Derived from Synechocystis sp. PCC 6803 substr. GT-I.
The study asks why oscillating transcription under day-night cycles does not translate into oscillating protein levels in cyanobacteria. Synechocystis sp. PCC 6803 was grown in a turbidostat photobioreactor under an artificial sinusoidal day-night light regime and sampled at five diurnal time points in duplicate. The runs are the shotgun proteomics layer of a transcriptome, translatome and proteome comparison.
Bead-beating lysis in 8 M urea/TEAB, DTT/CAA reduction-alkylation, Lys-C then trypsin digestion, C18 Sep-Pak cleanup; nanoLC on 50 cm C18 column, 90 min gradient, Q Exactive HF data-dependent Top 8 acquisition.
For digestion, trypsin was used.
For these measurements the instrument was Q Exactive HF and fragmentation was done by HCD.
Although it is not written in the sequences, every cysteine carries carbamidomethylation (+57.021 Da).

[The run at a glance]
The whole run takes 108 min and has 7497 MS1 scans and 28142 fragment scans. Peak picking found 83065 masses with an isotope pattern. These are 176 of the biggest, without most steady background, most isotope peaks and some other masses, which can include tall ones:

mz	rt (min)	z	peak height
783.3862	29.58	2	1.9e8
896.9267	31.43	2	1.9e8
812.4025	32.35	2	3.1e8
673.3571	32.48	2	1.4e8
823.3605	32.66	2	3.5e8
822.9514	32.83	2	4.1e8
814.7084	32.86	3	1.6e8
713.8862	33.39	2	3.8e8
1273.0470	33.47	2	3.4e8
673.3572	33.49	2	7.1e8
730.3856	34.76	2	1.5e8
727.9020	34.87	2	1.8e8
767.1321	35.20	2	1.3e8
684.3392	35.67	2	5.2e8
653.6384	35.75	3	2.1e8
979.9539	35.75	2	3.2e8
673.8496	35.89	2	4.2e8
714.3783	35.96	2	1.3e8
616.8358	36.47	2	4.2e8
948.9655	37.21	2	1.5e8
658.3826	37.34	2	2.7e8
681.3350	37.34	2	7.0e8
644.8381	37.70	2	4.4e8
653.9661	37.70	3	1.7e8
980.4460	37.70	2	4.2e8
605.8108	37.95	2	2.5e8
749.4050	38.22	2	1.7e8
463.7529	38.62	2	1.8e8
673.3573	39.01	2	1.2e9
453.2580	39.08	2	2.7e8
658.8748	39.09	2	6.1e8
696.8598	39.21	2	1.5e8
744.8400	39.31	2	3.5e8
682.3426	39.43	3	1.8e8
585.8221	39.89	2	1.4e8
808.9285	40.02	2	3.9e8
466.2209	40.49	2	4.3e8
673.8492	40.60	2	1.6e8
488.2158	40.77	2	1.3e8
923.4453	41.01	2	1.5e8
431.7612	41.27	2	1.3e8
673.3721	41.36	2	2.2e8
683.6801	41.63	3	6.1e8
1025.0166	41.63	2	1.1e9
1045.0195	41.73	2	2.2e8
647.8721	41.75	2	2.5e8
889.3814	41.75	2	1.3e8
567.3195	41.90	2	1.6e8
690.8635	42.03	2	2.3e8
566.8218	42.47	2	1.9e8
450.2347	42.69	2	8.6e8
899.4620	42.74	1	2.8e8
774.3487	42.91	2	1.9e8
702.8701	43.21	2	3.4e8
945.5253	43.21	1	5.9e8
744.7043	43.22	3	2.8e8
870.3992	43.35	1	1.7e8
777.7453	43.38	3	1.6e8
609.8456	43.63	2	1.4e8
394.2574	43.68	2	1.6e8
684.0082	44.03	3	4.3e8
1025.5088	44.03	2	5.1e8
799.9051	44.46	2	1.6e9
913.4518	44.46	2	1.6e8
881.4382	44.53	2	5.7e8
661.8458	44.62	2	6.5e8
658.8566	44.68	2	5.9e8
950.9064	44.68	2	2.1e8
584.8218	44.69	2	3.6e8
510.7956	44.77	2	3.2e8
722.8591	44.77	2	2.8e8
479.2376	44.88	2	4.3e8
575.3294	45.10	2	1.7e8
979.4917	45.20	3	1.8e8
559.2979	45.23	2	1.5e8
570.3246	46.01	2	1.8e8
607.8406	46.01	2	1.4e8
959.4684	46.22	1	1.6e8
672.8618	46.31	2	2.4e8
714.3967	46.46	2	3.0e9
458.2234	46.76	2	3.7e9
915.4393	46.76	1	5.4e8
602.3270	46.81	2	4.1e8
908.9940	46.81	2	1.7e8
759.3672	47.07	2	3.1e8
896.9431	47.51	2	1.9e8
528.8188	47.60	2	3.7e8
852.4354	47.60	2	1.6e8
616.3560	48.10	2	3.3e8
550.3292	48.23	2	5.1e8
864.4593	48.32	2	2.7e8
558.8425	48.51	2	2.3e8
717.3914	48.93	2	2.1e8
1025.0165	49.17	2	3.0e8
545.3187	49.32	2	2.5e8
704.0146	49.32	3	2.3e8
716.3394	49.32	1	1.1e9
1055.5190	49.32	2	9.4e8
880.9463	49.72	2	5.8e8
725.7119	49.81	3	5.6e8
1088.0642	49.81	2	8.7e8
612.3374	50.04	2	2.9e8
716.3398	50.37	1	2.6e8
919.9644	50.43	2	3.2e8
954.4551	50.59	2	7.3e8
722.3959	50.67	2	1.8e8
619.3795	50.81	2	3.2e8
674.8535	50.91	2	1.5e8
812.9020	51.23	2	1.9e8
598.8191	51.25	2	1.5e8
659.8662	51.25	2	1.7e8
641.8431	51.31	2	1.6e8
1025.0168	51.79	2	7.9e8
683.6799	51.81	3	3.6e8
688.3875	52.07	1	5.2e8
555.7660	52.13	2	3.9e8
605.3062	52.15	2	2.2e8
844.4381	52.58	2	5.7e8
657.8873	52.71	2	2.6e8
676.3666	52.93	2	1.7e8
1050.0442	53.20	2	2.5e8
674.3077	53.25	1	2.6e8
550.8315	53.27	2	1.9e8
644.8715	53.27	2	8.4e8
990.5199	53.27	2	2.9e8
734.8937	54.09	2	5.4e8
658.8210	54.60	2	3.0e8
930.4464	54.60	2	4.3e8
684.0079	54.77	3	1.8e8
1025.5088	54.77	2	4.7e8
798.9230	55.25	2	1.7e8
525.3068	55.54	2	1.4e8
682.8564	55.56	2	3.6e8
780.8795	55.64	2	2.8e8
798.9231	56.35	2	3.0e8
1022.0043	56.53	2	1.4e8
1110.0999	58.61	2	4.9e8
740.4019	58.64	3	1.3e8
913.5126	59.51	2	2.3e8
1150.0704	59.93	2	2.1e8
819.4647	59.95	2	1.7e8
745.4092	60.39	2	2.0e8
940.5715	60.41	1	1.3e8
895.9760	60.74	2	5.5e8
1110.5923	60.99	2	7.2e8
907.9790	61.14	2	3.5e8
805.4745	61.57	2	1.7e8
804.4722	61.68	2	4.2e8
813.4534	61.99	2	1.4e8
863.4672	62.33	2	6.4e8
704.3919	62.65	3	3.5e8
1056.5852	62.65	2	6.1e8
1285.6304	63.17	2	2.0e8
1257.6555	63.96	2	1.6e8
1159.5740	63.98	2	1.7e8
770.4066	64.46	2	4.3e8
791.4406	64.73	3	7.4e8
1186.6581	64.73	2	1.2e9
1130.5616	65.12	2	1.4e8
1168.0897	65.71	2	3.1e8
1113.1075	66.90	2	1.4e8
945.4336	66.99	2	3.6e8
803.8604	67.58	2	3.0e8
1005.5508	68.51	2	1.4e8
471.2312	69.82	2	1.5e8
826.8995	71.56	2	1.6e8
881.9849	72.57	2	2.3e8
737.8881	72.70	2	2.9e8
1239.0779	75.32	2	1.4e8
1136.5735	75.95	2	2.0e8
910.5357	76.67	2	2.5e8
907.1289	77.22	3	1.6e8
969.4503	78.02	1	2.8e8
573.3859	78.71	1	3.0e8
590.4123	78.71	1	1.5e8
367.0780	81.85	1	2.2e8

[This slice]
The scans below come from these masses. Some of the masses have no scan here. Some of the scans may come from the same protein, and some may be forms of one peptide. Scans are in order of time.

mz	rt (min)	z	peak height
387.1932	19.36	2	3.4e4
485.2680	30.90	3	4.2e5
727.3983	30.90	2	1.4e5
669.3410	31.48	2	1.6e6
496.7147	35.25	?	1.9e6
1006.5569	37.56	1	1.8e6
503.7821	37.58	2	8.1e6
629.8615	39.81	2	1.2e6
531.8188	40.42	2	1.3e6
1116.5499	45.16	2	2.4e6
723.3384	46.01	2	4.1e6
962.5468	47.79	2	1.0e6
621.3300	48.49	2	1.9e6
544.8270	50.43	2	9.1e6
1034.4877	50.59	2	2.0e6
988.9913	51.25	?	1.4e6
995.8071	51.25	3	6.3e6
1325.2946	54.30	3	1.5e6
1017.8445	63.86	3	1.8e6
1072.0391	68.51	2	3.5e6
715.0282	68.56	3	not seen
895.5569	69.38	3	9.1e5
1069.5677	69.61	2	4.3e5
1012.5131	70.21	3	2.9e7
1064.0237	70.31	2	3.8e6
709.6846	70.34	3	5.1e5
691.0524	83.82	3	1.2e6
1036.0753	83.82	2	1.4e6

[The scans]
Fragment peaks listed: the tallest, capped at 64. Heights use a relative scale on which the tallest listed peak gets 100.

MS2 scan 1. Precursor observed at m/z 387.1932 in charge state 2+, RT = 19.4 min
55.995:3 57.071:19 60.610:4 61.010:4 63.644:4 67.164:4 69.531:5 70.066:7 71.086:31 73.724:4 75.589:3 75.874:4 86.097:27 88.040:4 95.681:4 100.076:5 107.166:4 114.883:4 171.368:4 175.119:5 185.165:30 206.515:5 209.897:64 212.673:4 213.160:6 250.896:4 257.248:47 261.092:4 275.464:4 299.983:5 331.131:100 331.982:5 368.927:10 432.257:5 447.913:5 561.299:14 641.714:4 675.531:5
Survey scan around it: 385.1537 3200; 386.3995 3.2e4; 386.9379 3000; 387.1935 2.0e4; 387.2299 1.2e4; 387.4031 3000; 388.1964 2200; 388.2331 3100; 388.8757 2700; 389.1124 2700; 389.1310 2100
Interpretation: [Gln->pyro-Glu]-QTDTVAR - 0.25
Protein: Regulatory components of sensory transduction system (slr1305, P72843), if the peptide is right
Peak labels: 561.30 [y5+], 175.12 [y1+], 88.04 [imm(D)]

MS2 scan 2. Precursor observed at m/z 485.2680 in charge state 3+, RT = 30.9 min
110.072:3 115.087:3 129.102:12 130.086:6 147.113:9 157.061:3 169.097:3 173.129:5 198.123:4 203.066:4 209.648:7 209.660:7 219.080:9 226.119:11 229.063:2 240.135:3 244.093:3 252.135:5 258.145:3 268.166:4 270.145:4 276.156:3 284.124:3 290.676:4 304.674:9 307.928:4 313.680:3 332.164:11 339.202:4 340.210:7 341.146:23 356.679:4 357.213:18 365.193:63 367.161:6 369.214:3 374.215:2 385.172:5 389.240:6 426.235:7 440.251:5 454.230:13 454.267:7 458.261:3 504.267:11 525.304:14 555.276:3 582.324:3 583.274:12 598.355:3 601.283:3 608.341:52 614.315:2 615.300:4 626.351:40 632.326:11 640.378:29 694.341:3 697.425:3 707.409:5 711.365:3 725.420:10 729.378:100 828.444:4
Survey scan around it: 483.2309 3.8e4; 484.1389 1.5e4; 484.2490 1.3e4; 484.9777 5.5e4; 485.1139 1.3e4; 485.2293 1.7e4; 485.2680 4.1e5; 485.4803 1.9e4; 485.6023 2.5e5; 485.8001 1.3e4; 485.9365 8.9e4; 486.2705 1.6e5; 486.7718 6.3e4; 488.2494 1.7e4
Interpretation: KLDPATVPQDIEK - 0.99
Protein: Transaldolase (tal, P72797)
Peak labels: 729.38 [y6+], 365.19 [y6++], 608.34 [b6-H2O+], 626.35 [b6+], 341.15 [internal-PQD], 357.21 [b3+], 525.30 [b5+], 454.23 [internal-PQDI], 583.27 [internal-PQDIE], 129.10 [y1-H2O+], 504.27 [y4+], 226.12 [internal-PQ], 632.33 [y5+], 725.42 [b7+], 304.67 [b6-H2O++], 147.11 [y1+], 454.27 [b4+], 426.24 [internal-TVPQ], 389.24 [y3+], 130.09 [y1-NH3+], 252.14 [internal-PAT-H2O], 385.17 [internal-DPAT], 707.41 [b7-H2O+], 356.68 [y6-NH3++], 615.30 [y5-NH3+], 339.20 [b3-H2O+], 270.15 [internal-PAT], 828.44 [y7+], 198.12 [internal-PQ-CO], 369.21 [internal-PATV], 313.68 [b6++], 258.15 [y2-H2O+], 598.36 [a6+], 711.37 [y6-H2O+], 276.16 [y2+], 169.10 [internal-PA], 697.43 [a7+], 244.09 [internal-QD], 284.12 [internal-DPA], 614.32 [y5-H2O+]

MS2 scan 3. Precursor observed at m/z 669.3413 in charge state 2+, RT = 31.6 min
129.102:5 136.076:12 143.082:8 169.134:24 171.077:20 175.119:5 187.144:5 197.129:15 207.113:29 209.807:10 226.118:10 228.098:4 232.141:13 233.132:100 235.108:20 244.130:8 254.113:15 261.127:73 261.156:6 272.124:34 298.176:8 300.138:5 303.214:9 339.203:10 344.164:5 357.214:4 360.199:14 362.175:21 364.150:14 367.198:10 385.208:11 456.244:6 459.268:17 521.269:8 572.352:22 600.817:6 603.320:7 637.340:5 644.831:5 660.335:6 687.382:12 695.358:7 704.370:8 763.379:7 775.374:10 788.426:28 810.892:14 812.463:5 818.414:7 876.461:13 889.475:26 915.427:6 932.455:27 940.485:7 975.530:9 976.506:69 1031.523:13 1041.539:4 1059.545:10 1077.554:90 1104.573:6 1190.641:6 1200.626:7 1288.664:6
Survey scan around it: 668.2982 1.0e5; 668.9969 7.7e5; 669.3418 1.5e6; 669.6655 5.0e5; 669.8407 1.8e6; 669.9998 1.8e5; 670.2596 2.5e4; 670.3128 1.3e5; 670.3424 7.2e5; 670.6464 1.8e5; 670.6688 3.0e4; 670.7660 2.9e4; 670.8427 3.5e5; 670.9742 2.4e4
Interpretation: M[Oxidation]LTSTTDIVQGR - 0.99
Protein: UPF0145 protein sll118 (sll1118, P73346)
Peak labels: 233.13 [a2+], 1077.55 [y10+], 261.13 [b2+], 976.51 [y9+], 788.43 [y7+], 889.48 [y8+], 572.35 [y5+], 362.18 [b3+], 459.27 [y4+], 197.13 [b2-CH4SO+], 360.20 [y3+], 232.14 [y2+], 687.38 [y6+], 385.21 [b4-CH4SO+], 1059.55 [y10-H2O+], 298.18 [b3-CH4SO+], 456.24 [internal-DIVQ], 660.34 [p-H2O++], 1190.64 [y11+], 637.34 [p-CH4SO++], 344.16 [b3-H2O+], 175.12 [y1+]

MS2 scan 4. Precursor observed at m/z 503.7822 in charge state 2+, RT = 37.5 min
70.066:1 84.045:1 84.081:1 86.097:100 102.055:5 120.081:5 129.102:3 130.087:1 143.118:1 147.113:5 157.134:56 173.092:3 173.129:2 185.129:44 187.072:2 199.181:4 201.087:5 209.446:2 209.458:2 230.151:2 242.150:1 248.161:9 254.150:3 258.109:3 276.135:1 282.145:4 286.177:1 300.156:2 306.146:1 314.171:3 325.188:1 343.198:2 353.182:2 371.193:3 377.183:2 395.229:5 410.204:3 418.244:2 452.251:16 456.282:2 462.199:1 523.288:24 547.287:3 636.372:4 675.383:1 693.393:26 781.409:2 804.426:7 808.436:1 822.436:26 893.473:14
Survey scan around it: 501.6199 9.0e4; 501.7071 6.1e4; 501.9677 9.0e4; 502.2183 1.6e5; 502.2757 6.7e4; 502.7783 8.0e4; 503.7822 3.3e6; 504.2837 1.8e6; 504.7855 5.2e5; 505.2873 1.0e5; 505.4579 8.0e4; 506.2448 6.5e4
Interpretation: LAEGIAGFTK - 0.99
Protein: Transaldolase (tal, P72797)
Peak labels: 86.10 [imm(L/I)], 157.13 [a2+], 185.13 [b2+], 822.44 [y8+], 693.39 [y7+], 523.29 [y5+], 452.25 [y4+], 893.47 [y9+], 248.16 [y2+], 804.43 [y8-H2O+], 395.23 [y3+], 120.08 [imm(F)], 201.09 [internal-AE], 102.06 [imm(E)], 147.11 [y1+], 282.15 [internal-EGI-H2O], 636.37 [y6+], 371.19 [b4+], 173.09 [internal-AE-CO], 258.11 [internal-AEG], 314.17 [b3+], 129.10 [y1-H2O+], 353.18 [b4-H2O+], 187.07 [internal-EG], 230.15 [y2-H2O+], 377.18 [internal-AGFT], 300.16 [internal-EGI], 343.20 [a4+], 84.05 [imm(E-H2O)], 130.09 [y1-NH3+], 286.18 [a3+], 276.14 [internal-AGF], 242.15 [internal-GIA], 675.38 [y7-H2O+], 84.08 [imm(K-NH3)], 306.15 [internal-GFT]

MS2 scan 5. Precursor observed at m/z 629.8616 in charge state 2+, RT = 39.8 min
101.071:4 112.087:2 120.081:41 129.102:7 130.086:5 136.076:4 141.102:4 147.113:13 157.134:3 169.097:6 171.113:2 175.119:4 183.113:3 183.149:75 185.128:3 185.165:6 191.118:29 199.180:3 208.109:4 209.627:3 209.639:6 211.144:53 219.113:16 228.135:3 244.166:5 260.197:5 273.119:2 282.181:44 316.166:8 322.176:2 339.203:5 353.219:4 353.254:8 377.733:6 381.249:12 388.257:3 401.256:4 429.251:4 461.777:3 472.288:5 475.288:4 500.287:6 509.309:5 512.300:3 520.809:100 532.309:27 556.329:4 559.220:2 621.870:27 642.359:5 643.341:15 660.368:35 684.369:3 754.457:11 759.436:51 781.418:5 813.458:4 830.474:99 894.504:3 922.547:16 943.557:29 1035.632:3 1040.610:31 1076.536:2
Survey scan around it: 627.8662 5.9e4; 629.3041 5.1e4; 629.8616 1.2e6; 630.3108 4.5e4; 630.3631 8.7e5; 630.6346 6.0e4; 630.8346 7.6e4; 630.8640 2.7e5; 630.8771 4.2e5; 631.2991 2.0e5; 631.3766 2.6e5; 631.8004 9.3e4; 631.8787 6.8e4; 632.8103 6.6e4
Interpretation: FAPLAVQGSQLK - 0.99
Protein: 3-phosphoshikimate 1-carboxyvinyltransferase (aroA, Q59975)
Peak labels: 520.81 [y10++], 830.47 [y8+], 183.15 [internal-PL-CO], 211.14 [internal-PL], 759.44 [y7+], 282.18 [internal-APL], 120.08 [imm(F)], 660.37 [y6+], 1040.61 [y10+], 191.12 [a2+], 943.56 [y9+], 532.31 [y5+], 219.11 [b2+], 643.34 [y6-NH3+], 147.11 [y1+], 381.25 [internal-PLAV], 316.17 [b3+], 129.10 [y1-H2O+], 169.10 [internal-AP], 500.29 [b5+], 260.20 [y2+], 642.36 [y6-H2O+], 472.29 [a5+], 130.09 [y1-NH3+], 509.31 [internal-PLAVQ], 475.29 [y4+], 101.07 [imm(Q)], 429.25 [b4+], 556.33 [y11++], 141.10 [internal-AP-CO], 401.26 [a4+], 353.22 [internal-APLA], 157.13 [internal-LA-CO], 228.14 [internal-VQ], 185.13 [internal-LA], 512.30 [y10-NH3++], 388.26 [y3+], 322.18 [y6-NH3++], 171.11 [internal-AV], 273.12 [internal-QGS]

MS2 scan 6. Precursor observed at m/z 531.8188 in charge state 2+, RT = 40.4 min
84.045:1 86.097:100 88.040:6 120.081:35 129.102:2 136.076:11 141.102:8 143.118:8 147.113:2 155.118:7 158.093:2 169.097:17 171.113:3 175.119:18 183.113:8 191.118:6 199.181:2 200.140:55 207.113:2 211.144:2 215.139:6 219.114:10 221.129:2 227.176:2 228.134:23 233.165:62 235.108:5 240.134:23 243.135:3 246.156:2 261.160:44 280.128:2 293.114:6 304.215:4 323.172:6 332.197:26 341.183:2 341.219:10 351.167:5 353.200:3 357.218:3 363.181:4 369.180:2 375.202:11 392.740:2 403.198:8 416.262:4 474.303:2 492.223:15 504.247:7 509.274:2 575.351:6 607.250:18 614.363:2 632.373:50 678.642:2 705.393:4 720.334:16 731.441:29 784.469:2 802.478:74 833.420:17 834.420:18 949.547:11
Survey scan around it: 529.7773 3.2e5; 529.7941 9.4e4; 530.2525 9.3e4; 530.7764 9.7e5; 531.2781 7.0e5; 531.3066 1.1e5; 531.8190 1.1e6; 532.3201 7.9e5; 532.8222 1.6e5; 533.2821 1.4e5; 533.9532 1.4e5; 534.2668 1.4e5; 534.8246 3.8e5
Interpretation: IFAVGTTVVR - 0.90
Peak labels: 86.10 [imm(L/I)], 802.48 [y8+], 233.17 [a2+], 632.37 [y6+], 261.16 [b2+], 120.08 [imm(F)], 731.44 [y7+], 332.20 [b3+], 228.13 [internal-AVG], 175.12 [y1+], 375.20 [internal-FAVG], 949.55 [y9+], 219.11 [internal-FA], 143.12 [internal-AV-CO], 191.12 [internal-FA-CO], 575.35 [y5+], 357.22 [y7-H2O++], 171.11 [internal-AV], 474.30 [y4+], 614.36 [y6-H2O+], 392.74 [y8-H2O++], 158.09 [y1-NH3+], 784.47 [y8-H2O+]

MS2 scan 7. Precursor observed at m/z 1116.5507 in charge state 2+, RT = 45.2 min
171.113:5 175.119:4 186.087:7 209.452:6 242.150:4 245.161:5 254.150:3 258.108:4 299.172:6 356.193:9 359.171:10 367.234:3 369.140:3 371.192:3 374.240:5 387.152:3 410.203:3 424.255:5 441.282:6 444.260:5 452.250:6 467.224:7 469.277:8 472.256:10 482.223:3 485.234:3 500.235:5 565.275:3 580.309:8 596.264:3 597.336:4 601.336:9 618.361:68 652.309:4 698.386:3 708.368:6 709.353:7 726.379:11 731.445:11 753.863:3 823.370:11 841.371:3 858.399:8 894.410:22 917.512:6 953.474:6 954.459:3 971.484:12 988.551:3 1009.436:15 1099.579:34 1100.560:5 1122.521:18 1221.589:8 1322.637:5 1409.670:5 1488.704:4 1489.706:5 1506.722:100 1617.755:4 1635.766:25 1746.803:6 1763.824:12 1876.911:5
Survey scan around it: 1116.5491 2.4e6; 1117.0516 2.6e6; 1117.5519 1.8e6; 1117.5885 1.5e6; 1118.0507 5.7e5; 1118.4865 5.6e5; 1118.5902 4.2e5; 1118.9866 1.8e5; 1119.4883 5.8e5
Interpretation: GLGQLQEPSTVLDAGNSGTTMR - 0.99
Protein: 3-phosphoshikimate 1-carboxyvinyltransferase (aroA, Q59975)
Peak labels: 1506.72 [y15+], 1635.77 [y16+], 894.41 [y9+], 1122.52 [y11+], 1009.44 [y10+], 1763.82 [y17+], 726.38 [b7+], 823.37 [y8+], 356.19 [b4+], 580.31 [b6-NH3+], 469.28 [b5+], 1221.59 [y12+], 709.35 [b7-NH3+], 186.09 [internal-GQ], 1746.80 [y17-NH3+], 441.28 [a5+], 708.37 [b7-H2O+], 299.17 [internal-LGQ], 452.25 [b5-NH3+], 1322.64 [y13+], 1876.91 [y18+], 171.11 [b2+], 1409.67 [y14+], 1489.71 [y15-NH3+], 597.34 [b6+], 258.11 [internal-QE], 175.12 [y1+], 652.31 [y6+], 1488.70 [y15-H2O+], 242.15 [internal-QL], 1617.76 [y16-H2O+], 371.19 [internal-LQE], 753.86 [y15++], 565.28 [y5+], 698.39 [a7+]

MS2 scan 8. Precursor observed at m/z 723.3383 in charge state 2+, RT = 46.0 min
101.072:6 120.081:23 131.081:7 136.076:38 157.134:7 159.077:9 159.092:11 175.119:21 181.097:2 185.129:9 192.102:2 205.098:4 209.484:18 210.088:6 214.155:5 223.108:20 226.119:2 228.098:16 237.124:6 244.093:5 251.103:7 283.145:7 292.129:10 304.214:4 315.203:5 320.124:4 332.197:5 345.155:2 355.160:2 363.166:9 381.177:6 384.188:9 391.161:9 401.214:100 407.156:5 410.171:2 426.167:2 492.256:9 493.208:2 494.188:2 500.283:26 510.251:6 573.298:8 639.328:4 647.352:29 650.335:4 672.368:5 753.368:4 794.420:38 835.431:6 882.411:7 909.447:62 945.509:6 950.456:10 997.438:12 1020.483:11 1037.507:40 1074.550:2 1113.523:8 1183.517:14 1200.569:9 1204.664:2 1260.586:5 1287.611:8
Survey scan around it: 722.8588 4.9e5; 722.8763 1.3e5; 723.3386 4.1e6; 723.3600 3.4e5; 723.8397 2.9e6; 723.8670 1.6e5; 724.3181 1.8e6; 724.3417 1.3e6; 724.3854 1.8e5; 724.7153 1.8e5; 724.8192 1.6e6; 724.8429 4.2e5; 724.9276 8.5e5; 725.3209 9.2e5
Interpretation: ASSYQDFFVPER - 0.99
Protein: site-specific DNA-methyltransferase (adenine-specific) (slr6095, Q6YRQ9)
Peak labels: 401.21 [y3+], 909.45 [y7+], 1037.51 [y8+], 136.08 [imm(Y)], 794.42 [y6+], 647.35 [y5+], 500.28 [y4+], 120.08 [imm(F)], 175.12 [y1+], 223.11 [internal-SY-CO], 228.10 [b3-H2O+], 1020.48 [y8-NH3+], 292.13 [internal-YQ], 391.16 [b4-H2O+], 1200.57 [y9+], 159.08 [b2+], 384.19 [y3-NH3+], 1287.61 [y10+], 131.08 [a2+], 251.10 [internal-SY], 510.25 [y8-H2O++], 101.07 [imm(Q)], 244.09 [internal-QD], 407.16 [internal-YQD], 410.17 [internal-DFF], 494.19 [internal-SYQD]
Probably co-isolated: LAFYDYVGNSPAK/2 at m/z 722.86, with 185.13 [b2+], 315.20 [y3+], 332.20 [b3+], 573.30 [y6+], 672.37 [y7+], 835.43 [y8+], 950.46 [y9+], 1113.52 [y10+], 1260.59 [y11+]

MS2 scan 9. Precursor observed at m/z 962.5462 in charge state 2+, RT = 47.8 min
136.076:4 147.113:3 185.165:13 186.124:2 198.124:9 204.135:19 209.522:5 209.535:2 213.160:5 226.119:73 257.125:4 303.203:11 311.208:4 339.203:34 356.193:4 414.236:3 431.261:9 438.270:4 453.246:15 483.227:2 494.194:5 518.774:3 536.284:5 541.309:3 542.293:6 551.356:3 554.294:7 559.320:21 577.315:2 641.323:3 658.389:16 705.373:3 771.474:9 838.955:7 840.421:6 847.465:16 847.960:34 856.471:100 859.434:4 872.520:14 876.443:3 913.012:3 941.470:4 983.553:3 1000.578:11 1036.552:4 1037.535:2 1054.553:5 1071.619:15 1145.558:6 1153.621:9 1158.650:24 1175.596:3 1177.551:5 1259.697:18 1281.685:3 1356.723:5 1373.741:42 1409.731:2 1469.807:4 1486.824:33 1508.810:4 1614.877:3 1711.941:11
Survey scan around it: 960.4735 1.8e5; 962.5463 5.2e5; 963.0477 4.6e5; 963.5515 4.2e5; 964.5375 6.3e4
Interpretation: VIPQINTSAQTLVQQVGK - 0.99
Protein: Sll0606 protein (sll0606, Q55723)
Peak labels: 856.47 [y16++], 226.12 [internal-PQ], 1373.74 [y13+], 339.20 [internal-IPQ], 847.96 [y16-NH3++], 1486.82 [y14+], 1158.65 [y11+], 559.32 [y5+], 204.14 [y2+], 1259.70 [y12+], 658.39 [y6+], 847.47 [y16-H2O++], 453.25 [internal-PQIN], 1071.62 [y10+], 872.52 [y8+], 185.17 [a2+], 303.20 [y3+], 1000.58 [y9+], 1711.94 [y16+], 431.26 [y4+], 198.12 [internal-PQ-CO], 771.47 [y7+], 1153.62 [b11+], 554.29 [internal-PQINT], 542.29 [y5-NH3+], 1356.72 [y13-NH3+], 213.16 [b2+], 438.27 [b4+], 1469.81 [y14-NH3+], 356.19 [internal-QIN], 257.13 [internal-QQ], 147.11 [y1+], 414.24 [y4-NH3+], 913.01 [y17++], 983.55 [y9-NH3+], 641.32 [internal-PQINTS], 1614.88 [y15+], 551.36 [b5+], 186.12 [y2-H2O+]

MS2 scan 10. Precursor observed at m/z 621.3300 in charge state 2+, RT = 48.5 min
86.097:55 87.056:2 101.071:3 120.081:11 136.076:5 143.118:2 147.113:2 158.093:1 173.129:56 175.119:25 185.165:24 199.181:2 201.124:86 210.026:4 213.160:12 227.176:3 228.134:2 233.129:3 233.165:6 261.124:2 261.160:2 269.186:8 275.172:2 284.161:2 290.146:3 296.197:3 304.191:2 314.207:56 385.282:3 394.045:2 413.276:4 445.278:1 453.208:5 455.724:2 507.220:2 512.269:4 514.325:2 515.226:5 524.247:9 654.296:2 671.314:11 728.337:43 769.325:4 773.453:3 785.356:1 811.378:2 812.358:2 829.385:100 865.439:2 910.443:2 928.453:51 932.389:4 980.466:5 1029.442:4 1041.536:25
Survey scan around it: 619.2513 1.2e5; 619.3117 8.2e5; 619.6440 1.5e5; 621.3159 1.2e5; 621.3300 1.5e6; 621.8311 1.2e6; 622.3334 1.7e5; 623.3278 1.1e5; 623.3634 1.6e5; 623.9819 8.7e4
Interpretation: SLLVTGFAYDR - 0.99
Protein: Inositol-1-monophosphatase (suhB, P74158)
Peak labels: 829.39 [y7+], 201.12 [b2+], 173.13 [a2+], 314.21 [b3+], 86.10 [imm(L/I)], 928.45 [y8+], 728.34 [y6+], 175.12 [y1+], 1041.54 [y9+], 185.17 [internal-LV-CO], 213.16 [internal-LV], 671.31 [y5+], 120.08 [imm(F)], 524.25 [y4+], 453.21 [y3+], 136.08 [imm(Y)], 512.27 [y9-H2O++], 413.28 [b4+], 385.28 [a4+], 227.18 [internal-LL], 296.20 [b3-H2O+], 290.15 [y2+], 514.33 [b5+], 199.18 [internal-LL-CO], 507.22 [y4-NH3+], 910.44 [y8-H2O+], 812.36 [y7-NH3+], 811.38 [y7-H2O+], 455.72 [y8-H2O++], 158.09 [y1-NH3+]

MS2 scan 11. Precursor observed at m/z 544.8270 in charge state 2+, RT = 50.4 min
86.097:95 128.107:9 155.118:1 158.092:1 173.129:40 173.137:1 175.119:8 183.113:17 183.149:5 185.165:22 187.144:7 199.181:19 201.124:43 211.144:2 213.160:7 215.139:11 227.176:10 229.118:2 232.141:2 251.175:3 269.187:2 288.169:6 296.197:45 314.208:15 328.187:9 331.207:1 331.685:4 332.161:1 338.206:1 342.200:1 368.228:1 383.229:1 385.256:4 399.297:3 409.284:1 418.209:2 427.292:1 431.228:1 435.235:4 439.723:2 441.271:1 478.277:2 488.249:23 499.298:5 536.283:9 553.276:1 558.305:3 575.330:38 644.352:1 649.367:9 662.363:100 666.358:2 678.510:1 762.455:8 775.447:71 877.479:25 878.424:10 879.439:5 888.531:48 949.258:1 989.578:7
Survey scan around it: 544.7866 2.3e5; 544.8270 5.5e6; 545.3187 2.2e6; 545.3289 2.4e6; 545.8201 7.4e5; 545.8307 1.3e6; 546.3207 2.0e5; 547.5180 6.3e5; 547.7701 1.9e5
Interpretation: VTLISPFVGR - 0.99
Protein: Transaldolase (tal, P72797)
Peak labels: 662.36 [y6+], 86.10 [imm(L/I)], 775.45 [y7+], 888.53 [y8+], 296.20 [b3-H2O+], 201.12 [b2+], 173.13 [a2+], 575.33 [y5+], 199.18 [internal-LI-CO], 183.11 [b2-H2O+], 314.21 [b3+], 215.14 [internal-TL], 227.18 [internal-LI], 175.12 [y1+], 187.14 [internal-TL-CO], 989.58 [y9+], 288.17 [y5++], 331.69 [y6++], 558.31 [y5-NH3+], 399.30 [a4+], 478.28 [y4+], 232.14 [y2+], 644.35 [y6-H2O+], 427.29 [b4+], 332.16 [internal-SPF], 431.23 [internal-SPFV], 331.21 [y3+], 158.09 [y1-NH3+], 409.28 [b4-H2O+]
Probably co-isolated: VIDLLTPYR/2 at m/z 545.32, with 213.16 [b2+], 328.19 [b3+], 435.24 [y3+], 441.27 [b4+], 536.28 [y4+], 649.37 [y5+], 762.46 [y6+], 877.48 [y7+]

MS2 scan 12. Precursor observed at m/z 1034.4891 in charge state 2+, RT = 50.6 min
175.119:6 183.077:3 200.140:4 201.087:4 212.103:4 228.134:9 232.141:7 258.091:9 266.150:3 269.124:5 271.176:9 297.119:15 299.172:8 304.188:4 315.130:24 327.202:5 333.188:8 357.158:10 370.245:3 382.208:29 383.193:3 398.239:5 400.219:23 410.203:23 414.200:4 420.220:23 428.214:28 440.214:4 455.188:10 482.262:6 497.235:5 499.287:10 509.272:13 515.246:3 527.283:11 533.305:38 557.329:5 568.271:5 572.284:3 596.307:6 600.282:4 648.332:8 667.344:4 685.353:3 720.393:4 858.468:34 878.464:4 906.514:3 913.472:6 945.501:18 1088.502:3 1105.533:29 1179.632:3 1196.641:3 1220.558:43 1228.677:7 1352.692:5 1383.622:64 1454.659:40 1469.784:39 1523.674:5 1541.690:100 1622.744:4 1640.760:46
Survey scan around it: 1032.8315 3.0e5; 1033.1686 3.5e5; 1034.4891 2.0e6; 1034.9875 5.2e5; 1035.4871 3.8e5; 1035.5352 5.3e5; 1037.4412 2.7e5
Interpretation: EAGGIVSAYDCSPLDLSTGR - 0.99
Protein: Inositol-1-monophosphatase (suhB, P74158)
Peak labels: 1541.69 [y14+], 1383.62 [y12+], 1640.76 [y15+], 1220.56 [y11+], 1454.66 [y13+], 533.31 [y5+], 858.47 [y8+], 1105.53 [y10+], 428.21 [b5+], 315.13 [b4+], 410.20 [b5-H2O+], 400.22 [a5+], 420.22 [y4+], 945.50 [y9+], 297.12 [b4-H2O+], 509.27 [b6-H2O+], 527.28 [b6+], 499.29 [a6+], 228.13 [internal-GGI], 648.33 [y6+], 299.17 [internal-AGGI], 333.19 [y3+], 232.14 [y2+], 175.12 [y1+], 596.31 [b7-H2O+], 1523.67 [y14-H2O+], 327.20 [internal-GGIV], 667.34 [b8-H2O+], 201.09 [b2+], 1622.74 [y15-H2O+], 1088.50 [y10-NH3+], 183.08 [b2-H2O+], 685.35 [b8+]

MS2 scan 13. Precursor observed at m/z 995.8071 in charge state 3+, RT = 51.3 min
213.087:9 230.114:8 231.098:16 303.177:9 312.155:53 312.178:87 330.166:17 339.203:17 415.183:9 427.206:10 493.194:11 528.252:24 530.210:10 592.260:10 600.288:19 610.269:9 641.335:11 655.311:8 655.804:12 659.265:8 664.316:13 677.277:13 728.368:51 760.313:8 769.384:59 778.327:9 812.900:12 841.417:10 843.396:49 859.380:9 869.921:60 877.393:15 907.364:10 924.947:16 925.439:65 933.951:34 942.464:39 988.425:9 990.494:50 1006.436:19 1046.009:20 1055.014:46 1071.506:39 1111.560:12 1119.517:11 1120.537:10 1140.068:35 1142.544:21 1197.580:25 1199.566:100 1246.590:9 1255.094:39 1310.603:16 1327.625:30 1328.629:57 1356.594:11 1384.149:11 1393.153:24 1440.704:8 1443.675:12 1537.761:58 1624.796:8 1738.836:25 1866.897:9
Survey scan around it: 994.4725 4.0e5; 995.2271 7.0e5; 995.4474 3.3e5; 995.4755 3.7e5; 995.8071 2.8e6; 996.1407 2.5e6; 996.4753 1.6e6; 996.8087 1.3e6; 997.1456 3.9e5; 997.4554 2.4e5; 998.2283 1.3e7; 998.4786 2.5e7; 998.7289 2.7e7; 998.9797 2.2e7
Interpretation: VTEFDDGLEIQGGSPLQGAEVDSLTDHR - 0.99
Protein: 3-phosphoshikimate 1-carboxyvinyltransferase (aroA, Q59975)
Peak labels: 1199.57 [y11+], 312.18 [y2+], 925.44 [y8-NH3+], 869.92 [y17++], 769.38 [y14++], 1537.76 [y14+], 1328.63 [y25++], 312.16 [b3-H2O+], 728.37 [y6+], 990.49 [y19++], 843.40 [y7+], 1055.01 [y20++], 1255.09 [y24++], 1071.51 [y9+], 942.46 [y8+], 1140.07 [y22++], 933.95 [y18++], 1327.63 [y12+], 1197.58 [y23++], 1738.84 [y17+], 528.25 [y4+], 1393.15 [y26++], 1142.54 [y10+], 1046.01 [y20-H2O++], 600.29 [y11++], 1006.44 [b9+], 330.17 [b3+], 339.20 [internal-PLQ], 1310.60 [y12-NH3+], 924.95 [y18-H2O++], 231.10 [internal-TE], 877.39 [b8+], 664.32 [y12++], 1443.68 [y27++], 655.80 [y12-NH3++], 1111.56 [y21++], 812.90 [y15++], 493.19 [internal-TEFD], 1384.15 [y26-H2O++], 641.34 [y5+], 1119.52 [b10+], 592.26 [b5+], 427.21 [y3+], 841.42 [y16++], 988.43 [b9-H2O+], 415.18 [internal-DGLE], 1866.90 [y18+], 859.38 [b8-H2O+], 1246.59 [y24-NH3++], 213.09 [internal-TE-H2O], 1440.70 [y13+], 1624.80 [y15+], 655.31 [y12-H2O++]

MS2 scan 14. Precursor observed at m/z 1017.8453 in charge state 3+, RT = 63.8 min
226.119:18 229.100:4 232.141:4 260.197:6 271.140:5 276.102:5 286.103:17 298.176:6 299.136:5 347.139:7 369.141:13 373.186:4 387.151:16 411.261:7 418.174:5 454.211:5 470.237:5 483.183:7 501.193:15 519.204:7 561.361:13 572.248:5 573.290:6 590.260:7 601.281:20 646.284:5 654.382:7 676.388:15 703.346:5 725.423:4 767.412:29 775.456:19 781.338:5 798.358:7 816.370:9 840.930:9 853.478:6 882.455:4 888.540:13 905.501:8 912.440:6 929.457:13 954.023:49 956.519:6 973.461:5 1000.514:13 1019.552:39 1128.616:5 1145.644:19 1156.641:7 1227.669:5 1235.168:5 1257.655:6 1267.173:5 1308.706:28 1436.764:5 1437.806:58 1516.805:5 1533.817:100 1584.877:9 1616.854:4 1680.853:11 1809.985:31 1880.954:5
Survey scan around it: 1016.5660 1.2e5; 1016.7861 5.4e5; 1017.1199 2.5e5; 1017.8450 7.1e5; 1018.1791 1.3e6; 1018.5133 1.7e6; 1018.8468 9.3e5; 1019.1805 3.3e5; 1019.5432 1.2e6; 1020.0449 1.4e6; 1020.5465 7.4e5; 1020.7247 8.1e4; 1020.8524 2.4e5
Interpretation: DSTTNPSLITAAAQM[Oxidation]PQYQEIVDSTLLK - 0.90
Protein: Transaldolase (tal, P72797)
Peak labels: 1533.82 [y13+], 767.41 [y13++], 1308.71 [y11+], 775.46 [y7+], 1145.64 [y10+], 226.12 [internal-PQ], 286.10 [b3-H2O+], 387.15 [b4-H2O+], 676.39 [y6+], 501.19 [b5-H2O+], 888.54 [y8+], 561.36 [y5+], 929.46 [b9+], 1680.85 [y14+], 816.37 [b8+], 840.93 [y14++], 411.26 [internal-PSLI], 519.20 [b5+], 798.36 [b8-H2O+], 347.14 [internal-AQM[Oxidation]], 912.44 [b9-NH3+], 298.18 [internal-PSL], 260.20 [y2+], 1235.17 [y23-CH4SO++], 276.10 [internal-QM[Oxidation]], 299.14 [internal-NPS], 1128.62 [y10-NH3+], 1267.17 [y23++], 646.28 [internal-PQYQE], 1436.76 [y12+], 271.14 [internal-AAQ], 418.17 [internal-AAQM[Oxidation]], 1616.85 [y14-CH4SO+]

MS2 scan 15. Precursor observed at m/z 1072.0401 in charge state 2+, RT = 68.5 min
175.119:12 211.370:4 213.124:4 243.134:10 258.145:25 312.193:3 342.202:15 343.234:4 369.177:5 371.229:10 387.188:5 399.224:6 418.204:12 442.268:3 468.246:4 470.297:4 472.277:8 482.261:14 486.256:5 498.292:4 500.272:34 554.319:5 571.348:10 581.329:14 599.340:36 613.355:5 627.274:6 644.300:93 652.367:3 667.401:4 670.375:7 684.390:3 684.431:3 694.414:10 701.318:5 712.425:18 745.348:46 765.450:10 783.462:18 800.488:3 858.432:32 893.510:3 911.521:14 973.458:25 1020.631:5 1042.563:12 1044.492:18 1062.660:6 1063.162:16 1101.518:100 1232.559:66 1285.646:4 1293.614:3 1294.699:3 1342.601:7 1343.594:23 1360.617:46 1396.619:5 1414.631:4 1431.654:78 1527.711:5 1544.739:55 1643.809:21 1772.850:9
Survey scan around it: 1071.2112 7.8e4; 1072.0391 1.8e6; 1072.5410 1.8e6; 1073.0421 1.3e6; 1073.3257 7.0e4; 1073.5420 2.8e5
Interpretation: TGVLEVLAQMGADITPENER - 0.99
Protein: 3-phosphoshikimate 1-carboxyvinyltransferase (aroA, Q59975)
Peak labels: 1101.52 [y10+], 644.30 [y5+], 1431.65 [y13+], 1232.56 [y11+], 1544.74 [y14+], 745.35 [y6+], 1360.62 [y12+], 599.34 [b6+], 500.27 [b5+], 858.43 [y7+], 973.46 [y8+], 258.15 [b3+], 1343.59 [y12-NH3+], 1643.81 [y15+], 712.43 [b7+], 783.46 [b8+], 1044.49 [y9+], 342.20 [internal-VLE], 482.26 [b5-H2O+], 581.33 [b6-H2O+], 911.52 [b9+], 418.20 [y3+], 175.12 [y1+], 1042.56 [b10+], 243.13 [internal-LE], 371.23 [b4+], 765.45 [b8-H2O+], 694.41 [b7-H2O+], 571.35 [a6+], 1772.85 [y16+], 472.28 [a5+], 1342.60 [y12-H2O+], 627.27 [y5-NH3+], 399.22 [internal-GVLE], 1527.71 [y14-NH3+], 1414.63 [y13-NH3+], 343.23 [a4+], 1285.65 [b13+], 893.51 [b9-H2O+], 312.19 [internal-ITP], 684.43 [a7+]

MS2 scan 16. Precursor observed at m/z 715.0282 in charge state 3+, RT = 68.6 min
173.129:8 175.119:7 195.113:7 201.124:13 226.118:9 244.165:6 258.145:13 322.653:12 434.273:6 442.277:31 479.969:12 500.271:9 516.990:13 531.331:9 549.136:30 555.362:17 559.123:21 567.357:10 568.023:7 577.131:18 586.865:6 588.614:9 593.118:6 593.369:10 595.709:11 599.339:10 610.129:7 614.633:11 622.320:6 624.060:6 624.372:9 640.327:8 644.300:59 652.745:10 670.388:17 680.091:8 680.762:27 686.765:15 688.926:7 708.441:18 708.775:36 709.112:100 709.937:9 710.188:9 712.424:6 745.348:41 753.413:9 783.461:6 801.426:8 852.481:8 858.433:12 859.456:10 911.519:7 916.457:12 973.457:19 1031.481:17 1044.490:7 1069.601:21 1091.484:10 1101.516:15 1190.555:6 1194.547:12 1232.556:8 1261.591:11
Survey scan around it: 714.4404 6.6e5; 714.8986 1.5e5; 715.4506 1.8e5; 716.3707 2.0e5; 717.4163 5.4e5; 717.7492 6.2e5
The same neutral mass as scan 15, at another charge and at about the same time. Recurring here: that scan's y1+, y5+, y6+, y7+, y8+, y9+, y10+ and y11+.
Interpretation: TGVLEVLAQMGADITPENER - 0.99
Protein: 3-phosphoshikimate 1-carboxyvinyltransferase (aroA, Q59975)
Peak labels: 644.30 [y5+], 745.35 [y6+], 973.46 [y8+], 1101.52 [y10+], 258.15 [b3+], 322.65 [y5++], 858.43 [y7+], 599.34 [b6+], 500.27 [b5+], 1232.56 [y11+], 175.12 [y1+], 1044.49 [y9+], 911.52 [b9+], 783.46 [b8+], 712.42 [b7+]

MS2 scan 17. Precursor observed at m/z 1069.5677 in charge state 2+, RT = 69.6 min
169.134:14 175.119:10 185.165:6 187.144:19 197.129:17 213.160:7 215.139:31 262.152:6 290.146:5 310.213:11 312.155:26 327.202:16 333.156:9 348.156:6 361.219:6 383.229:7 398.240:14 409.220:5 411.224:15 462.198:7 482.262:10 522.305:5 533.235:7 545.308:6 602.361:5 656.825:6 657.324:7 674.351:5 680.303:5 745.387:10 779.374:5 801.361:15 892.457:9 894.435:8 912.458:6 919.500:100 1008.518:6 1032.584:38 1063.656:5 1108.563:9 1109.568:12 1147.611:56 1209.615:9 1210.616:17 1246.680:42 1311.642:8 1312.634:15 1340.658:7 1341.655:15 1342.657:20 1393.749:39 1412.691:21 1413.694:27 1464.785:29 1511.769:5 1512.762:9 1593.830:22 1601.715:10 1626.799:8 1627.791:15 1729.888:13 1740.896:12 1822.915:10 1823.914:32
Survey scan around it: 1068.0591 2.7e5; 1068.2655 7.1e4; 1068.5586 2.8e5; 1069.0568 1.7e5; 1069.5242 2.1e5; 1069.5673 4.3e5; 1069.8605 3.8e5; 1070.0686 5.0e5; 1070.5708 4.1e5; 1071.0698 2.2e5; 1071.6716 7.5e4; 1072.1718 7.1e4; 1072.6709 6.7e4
Interpretation: IVNAFEAFVDIPGYAAVVSR - 0.99
Protein: site-specific DNA-methyltransferase (adenine-specific) (slr6095, Q6YRQ9)
Peak labels: 919.50 [y9+], 1147.61 [y11+], 1246.68 [y12+], 1393.75 [y13+], 1032.58 [y10+], 1464.79 [y14+], 1593.83 [y15+], 327.20 [b3+], 398.24 [b4+], 1740.90 [y16+], 175.12 [y1+], 745.39 [b7+], 333.16 [internal-NAF], 892.46 [b8+], 462.20 [internal-NAFE], 657.32 [b6-NH3+], 213.16 [b2+], 361.22 [y3+], 185.17 [a2+], 348.16 [internal-AFE], 545.31 [b5+], 262.15 [y2+], 674.35 [b6+], 602.36 [y6+]
Probably co-isolated: TLVPVDVAMTTLEQDIYAR/2 at m/z 1068.06, with 215.14 [b2+], 409.22 [y3+], 522.31 [y4+], 894.44 [y7+], 1108.56 [y9+], 1209.62 [y10+], 1340.66 [y11+]

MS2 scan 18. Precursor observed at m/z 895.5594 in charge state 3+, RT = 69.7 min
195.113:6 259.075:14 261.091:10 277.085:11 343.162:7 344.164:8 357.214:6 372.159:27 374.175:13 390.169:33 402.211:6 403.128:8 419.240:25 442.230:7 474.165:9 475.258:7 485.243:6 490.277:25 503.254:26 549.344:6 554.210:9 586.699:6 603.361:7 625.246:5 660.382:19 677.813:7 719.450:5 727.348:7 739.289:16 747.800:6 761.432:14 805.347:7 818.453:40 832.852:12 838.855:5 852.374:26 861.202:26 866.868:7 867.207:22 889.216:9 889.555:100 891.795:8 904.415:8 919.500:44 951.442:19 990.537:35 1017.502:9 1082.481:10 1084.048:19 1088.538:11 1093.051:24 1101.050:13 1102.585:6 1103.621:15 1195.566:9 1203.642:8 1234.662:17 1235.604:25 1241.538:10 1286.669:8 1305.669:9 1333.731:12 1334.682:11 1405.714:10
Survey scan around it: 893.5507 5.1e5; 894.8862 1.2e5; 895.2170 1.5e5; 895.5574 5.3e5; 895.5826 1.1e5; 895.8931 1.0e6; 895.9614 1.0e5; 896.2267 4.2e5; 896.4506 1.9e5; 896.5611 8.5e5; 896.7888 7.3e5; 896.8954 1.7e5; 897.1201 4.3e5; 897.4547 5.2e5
Interpretation: no reliable match
Part of the spectrum fits: EM[Oxidation]LLPPDEDANIVMLATGTGIAPFR/3 at m/z 896.45, with 277.09 [b2+], 390.17 [b3+], 419.24 [y3+], 490.28 [y4+], 503.25 [b4+], 603.36 [y5+], 660.38 [y6+], 761.43 [y7+], 818.45 [y8+], 919.50 [y9+], 990.54 [y10+], 1103.62 [y11+], 1234.66 [y12+], 1241.54 [b11+], 1333.73 [y13+]

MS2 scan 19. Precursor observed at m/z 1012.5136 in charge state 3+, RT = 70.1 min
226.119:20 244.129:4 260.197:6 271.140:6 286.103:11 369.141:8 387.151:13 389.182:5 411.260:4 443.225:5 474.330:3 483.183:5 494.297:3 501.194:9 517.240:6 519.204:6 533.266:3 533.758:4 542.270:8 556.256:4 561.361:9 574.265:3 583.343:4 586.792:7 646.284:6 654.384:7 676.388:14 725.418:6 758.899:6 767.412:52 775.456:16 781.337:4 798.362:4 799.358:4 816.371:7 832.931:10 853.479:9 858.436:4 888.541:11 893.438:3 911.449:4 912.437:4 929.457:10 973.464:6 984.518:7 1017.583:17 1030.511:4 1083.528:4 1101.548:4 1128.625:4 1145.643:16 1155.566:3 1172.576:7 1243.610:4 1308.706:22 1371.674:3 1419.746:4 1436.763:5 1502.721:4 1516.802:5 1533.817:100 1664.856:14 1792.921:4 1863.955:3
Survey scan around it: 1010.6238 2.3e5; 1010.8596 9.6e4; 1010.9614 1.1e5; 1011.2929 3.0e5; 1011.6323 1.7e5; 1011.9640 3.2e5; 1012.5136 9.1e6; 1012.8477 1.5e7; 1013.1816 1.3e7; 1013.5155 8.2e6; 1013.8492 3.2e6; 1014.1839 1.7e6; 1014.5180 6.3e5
Relative to scan 14, the neutral mass is about 16.00 Da lighter. The peaks in common include that scan's y6+, y7+, y8+, y10+, y11+, y12+, y13+ and y13++. Moved by the same mass, divided by the ion's charge: scan 14's y14+ to 1664.86, y14++ to 832.93.
Interpretation: DSTTNPSLITAAAQMPQYQEIVDSTLLK - 0.99
Protein: Transaldolase (tal, P72797)
Peak labels: 1533.82 [y13+], 767.41 [y13++], 1308.71 [y11+], 226.12 [internal-PQ], 1017.58 [y9+], 1145.64 [y10+], 775.46 [y7+], 676.39 [y6+], 1664.86 [y14+], 387.15 [b4-H2O+], 888.54 [y8+], 286.10 [b3-H2O+], 832.93 [y14++], 929.46 [b9+], 501.19 [b5-H2O+], 561.36 [y5+], 1172.58 [b12+], 816.37 [b8+], 271.14 [internal-AAQ], 646.28 [internal-PQYQE], 758.90 [y13-NH3++], 517.24 [internal-PQYQ], 519.20 [b5+], 260.20 [y2+], 1516.80 [y13-NH3+], 389.18 [internal-PQY], 1436.76 [y12+], 1502.72 [b15+], 1083.53 [b11-H2O+], 799.36 [b8-H2O+ isotope], 1128.63 [y10-NH3+], 1030.51 [b10+], 798.36 [b8-H2O+], 411.26 [internal-PSLI], 912.44 [b9-NH3+], 583.34 [internal-PSLITA], 1101.55 [b11+], 1243.61 [b13+], 1419.75 [y12-NH3+], 1792.92 [y15+], 911.45 [b9-H2O+], 244.13 [internal-TAA], 1371.67 [b14+], 1863.96 [y16+], 474.33 [y4+]

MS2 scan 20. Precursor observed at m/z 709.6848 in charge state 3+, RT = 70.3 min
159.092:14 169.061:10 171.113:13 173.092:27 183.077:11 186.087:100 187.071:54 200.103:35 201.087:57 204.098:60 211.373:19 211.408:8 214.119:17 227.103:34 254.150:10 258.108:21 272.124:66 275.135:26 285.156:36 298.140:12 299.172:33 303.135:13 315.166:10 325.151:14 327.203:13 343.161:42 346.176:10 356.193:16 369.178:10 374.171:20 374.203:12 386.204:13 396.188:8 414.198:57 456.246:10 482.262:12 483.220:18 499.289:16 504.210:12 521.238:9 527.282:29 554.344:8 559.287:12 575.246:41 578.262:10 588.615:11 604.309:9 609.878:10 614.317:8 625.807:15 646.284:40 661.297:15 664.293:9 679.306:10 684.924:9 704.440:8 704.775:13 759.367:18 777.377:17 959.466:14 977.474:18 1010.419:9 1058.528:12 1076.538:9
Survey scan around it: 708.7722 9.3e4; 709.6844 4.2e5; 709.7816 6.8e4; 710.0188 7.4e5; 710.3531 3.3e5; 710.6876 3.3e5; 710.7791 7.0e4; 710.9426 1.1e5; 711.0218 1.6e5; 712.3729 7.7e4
Interpretation: AEAAAISYPEFFGTLGQVAQG - 0.99
Protein: 3-phosphoshikimate 1-carboxyvinyltransferase (aroA, Q59975)
Peak labels: 186.09 [y2-H2O+], 272.12 [b3+], 204.10 [y2+], 414.20 [b5+], 201.09 [b2+], 187.07 [y2-NH3+], 343.16 [b4+], 285.16 [internal-GQV], 200.10 [internal-AQ], 227.10 [internal-PE], 299.17 [internal-LGQ], 527.28 [b6+], 173.09 [a2+], 275.14 [y3+], 258.11 [y3-NH3+], 374.17 [internal-PEF], 759.37 [b8-H2O+], 777.38 [b8+], 214.12 [internal-AAA], 356.19 [y4-H2O+], 499.29 [a6+], 325.15 [b4-H2O+], 386.20 [a5+], 327.20 [internal-AAAI], 171.11 [internal-LG], 559.29 [y6+], 374.20 [y4+], 183.08 [b2-H2O+], 679.31 [internal-PEFFGT], 578.26 [internal-PEFFG], 315.17 [a4+], 521.24 [internal-PEFF], 396.19 [b5-H2O+], 614.32 [b7+]

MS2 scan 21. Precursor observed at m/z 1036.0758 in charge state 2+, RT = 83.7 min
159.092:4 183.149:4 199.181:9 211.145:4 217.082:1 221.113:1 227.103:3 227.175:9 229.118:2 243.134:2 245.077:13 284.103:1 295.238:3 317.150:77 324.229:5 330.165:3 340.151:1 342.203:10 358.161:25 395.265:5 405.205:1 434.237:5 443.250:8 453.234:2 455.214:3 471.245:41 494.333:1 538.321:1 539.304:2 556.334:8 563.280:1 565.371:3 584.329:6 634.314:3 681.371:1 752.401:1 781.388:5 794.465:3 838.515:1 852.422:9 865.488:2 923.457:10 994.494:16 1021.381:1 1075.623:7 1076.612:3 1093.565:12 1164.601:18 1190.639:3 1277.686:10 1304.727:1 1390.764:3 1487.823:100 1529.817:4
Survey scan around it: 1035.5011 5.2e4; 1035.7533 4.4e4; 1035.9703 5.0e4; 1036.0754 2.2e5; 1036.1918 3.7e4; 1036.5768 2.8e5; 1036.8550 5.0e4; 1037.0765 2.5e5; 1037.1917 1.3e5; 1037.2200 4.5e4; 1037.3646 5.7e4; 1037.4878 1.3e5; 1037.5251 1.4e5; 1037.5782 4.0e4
Interpretation: LIDEIPILAVAAAFAEGTTR - 0.99
Protein: 3-phosphoshikimate 1-carboxyvinyltransferase (aroA, Q59975)
Peak labels: 1487.82 [y15+], 471.25 [b4+], 358.16 [internal-IDE], 1164.60 [y12+], 994.49 [y10+], 245.08 [internal-DE], 1093.57 [y11+], 1277.69 [y13+], 342.20 [b3+], 923.46 [y9+], 227.18 [b2+], 199.18 [a2+], 852.42 [y8+], 443.25 [a4+], 556.33 [a5+], 584.33 [b5+], 781.39 [y7+], 395.27 [internal-PILA], 324.23 [internal-IPI], 434.24 [y4+], 211.15 [internal-IP], 183.15 [internal-IP-CO], 455.21 [internal-DEIP], 1390.76 [y14+], 634.31 [y6+], 794.47 [b7+], 565.37 [internal-PILAVA], 453.23 [b4-H2O+], 243.13 [internal-EI], 229.12 [internal-ID], 494.33 [internal-PILAV], 340.15 [internal-IDE-H2O], 563.28 [y5+], 217.08 [internal-DE-CO]

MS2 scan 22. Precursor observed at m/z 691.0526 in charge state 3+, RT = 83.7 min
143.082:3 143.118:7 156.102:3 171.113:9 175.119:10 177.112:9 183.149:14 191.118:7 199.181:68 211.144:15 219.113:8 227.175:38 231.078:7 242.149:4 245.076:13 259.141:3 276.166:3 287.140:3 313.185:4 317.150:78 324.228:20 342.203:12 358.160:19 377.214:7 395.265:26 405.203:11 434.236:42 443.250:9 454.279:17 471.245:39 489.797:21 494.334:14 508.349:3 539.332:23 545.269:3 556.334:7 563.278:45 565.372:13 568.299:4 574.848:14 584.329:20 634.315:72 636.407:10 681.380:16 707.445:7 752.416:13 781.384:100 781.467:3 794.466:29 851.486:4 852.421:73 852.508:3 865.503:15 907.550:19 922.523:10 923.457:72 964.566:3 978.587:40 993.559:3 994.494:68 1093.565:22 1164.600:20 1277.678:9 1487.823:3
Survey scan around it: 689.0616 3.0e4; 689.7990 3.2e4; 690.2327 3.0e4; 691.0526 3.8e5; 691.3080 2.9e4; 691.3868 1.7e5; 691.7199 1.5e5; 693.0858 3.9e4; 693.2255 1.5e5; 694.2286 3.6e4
Same neutral mass as scan 21, in a different charge state and at about the same time. Recurring here: that scan's y7+, y8+, y9+, y10+, y11+, y12+, y13+ and y15+.
Interpretation: LIDEIPILAVAAAFAEGTTR - 0.99
Protein: 3-phosphoshikimate 1-carboxyvinyltransferase (aroA, Q59975)
Peak labels: 781.38 [y7+], 852.42 [y8+], 634.32 [y6+], 923.46 [y9+], 199.18 [a2+], 994.49 [y10+], 563.28 [y5+], 434.24 [y4+], 978.59 [b9+], 471.25 [b4+], 227.18 [b2+], 794.47 [b7+], 395.27 [internal-PILA], 1093.57 [y11+], 324.23 [internal-IPI], 584.33 [b5+], 1164.60 [y12+], 907.55 [b8+], 358.16 [internal-IDE], 681.38 [b6+], 211.14 [internal-IP], 183.15 [internal-IP-CO], 494.33 [internal-PILAV], 245.08 [internal-DE], 565.37 [internal-PILAVA], 342.20 [b3+], 175.12 [y1+], 171.11 [internal-AV], 443.25 [a4+], 1277.68 [y13+], 219.11 [internal-AF], 556.33 [a5+], 191.12 [internal-AF-CO], 377.21 [y3+], 143.12 [internal-AV-CO], 242.15 [internal-AVA], 313.19 [internal-AVAA], 1487.82 [y15+], 545.27 [y5-H2O+], 276.17 [y2+], 259.14 [y2-NH3+], 143.08 [internal-AA]

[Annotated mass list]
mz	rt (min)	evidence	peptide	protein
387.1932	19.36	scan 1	[Gln->pyro-Glu]-QTDTVAR (only a guess)	Regulatory components of sensory transduction system (P72843), if the peptide is right
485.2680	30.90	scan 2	KLDPATVPQDIEK	tal
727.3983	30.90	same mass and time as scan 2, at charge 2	KLDPATVPQDIEK	tal
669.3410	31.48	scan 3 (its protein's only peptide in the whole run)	M[Oxidation]LTSTTDIVQGR	sll1118 (rests on one peptide)
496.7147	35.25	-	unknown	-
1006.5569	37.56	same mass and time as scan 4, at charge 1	LAEGIAGFTK	tal
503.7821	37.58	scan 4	LAEGIAGFTK	tal
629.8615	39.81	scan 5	FAPLAVQGSQLK	aroA
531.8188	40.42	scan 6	IFAVGTTVVR	-
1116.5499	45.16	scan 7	GLGQLQEPSTVLDAGNSGTTMR	aroA
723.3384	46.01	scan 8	ASSYQDFFVPER	site-specific DNA-methyltransferase (adenine-specific) (Q6YRQ9)
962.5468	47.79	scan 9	VIPQINTSAQTLVQQVGK	Sll0606 protein (Q55723)
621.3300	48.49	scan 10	SLLVTGFAYDR	suhB
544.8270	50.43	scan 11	VTLISPFVGR	tal
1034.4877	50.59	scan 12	EAGGIVSAYDCSPLDLSTGR	suhB
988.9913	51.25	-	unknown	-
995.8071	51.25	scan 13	VTEFDDGLEIQGGSPLQGAEVDSLTDHR	aroA
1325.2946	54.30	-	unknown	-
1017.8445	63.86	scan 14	DSTTNPSLITAAAQM[Oxidation]PQYQEIVDSTLLK	tal
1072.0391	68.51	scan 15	TGVLEVLAQMGADITPENER	aroA
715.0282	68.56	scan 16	TGVLEVLAQMGADITPENER	aroA
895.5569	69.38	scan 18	unknown	-
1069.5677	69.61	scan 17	IVNAFEAFVDIPGYAAVVSR	site-specific DNA-methyltransferase (adenine-specific) (Q6YRQ9)
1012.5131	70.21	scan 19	DSTTNPSLITAAAQMPQYQEIVDSTLLK	tal
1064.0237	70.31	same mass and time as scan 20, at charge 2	AEAAAISYPEFFGTLGQVAQG	aroA
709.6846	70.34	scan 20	AEAAAISYPEFFGTLGQVAQG	aroA
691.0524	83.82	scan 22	LIDEIPILAVAAAFAEGTTR	aroA
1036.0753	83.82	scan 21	LIDEIPILAVAAAFAEGTTR	aroA

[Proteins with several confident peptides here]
- Scans 2, 4, 11, 14 and 19: 4 peptides of Transaldolase (tal, P72797). These scans cover residues 32-59, 176-185, 265-277 and 299-308 of its 391 residues.
- Scans 5, 7, 13, 15, 16, 20, 21 and 22: 6 peptides of 3-phosphoshikimate 1-carboxyvinyltransferase (aroA, Q59975). These scans cover residues 92-113, 162-173, 282-301, 331-350, 379-406 and 427-447 of its 447 residues.
- Scans 8 and 17: 2 peptides of site-specific DNA-methyltransferase (adenine-specific) (slr6095, Q6YRQ9). These scans cover residues 39-50 and 394-413 of its 477 residues.
- Scans 10 and 12: 2 peptides of Inositol-1-monophosphatase (suhB, P74158). These scans cover residues 163-173 and 234-253 of its 287 residues.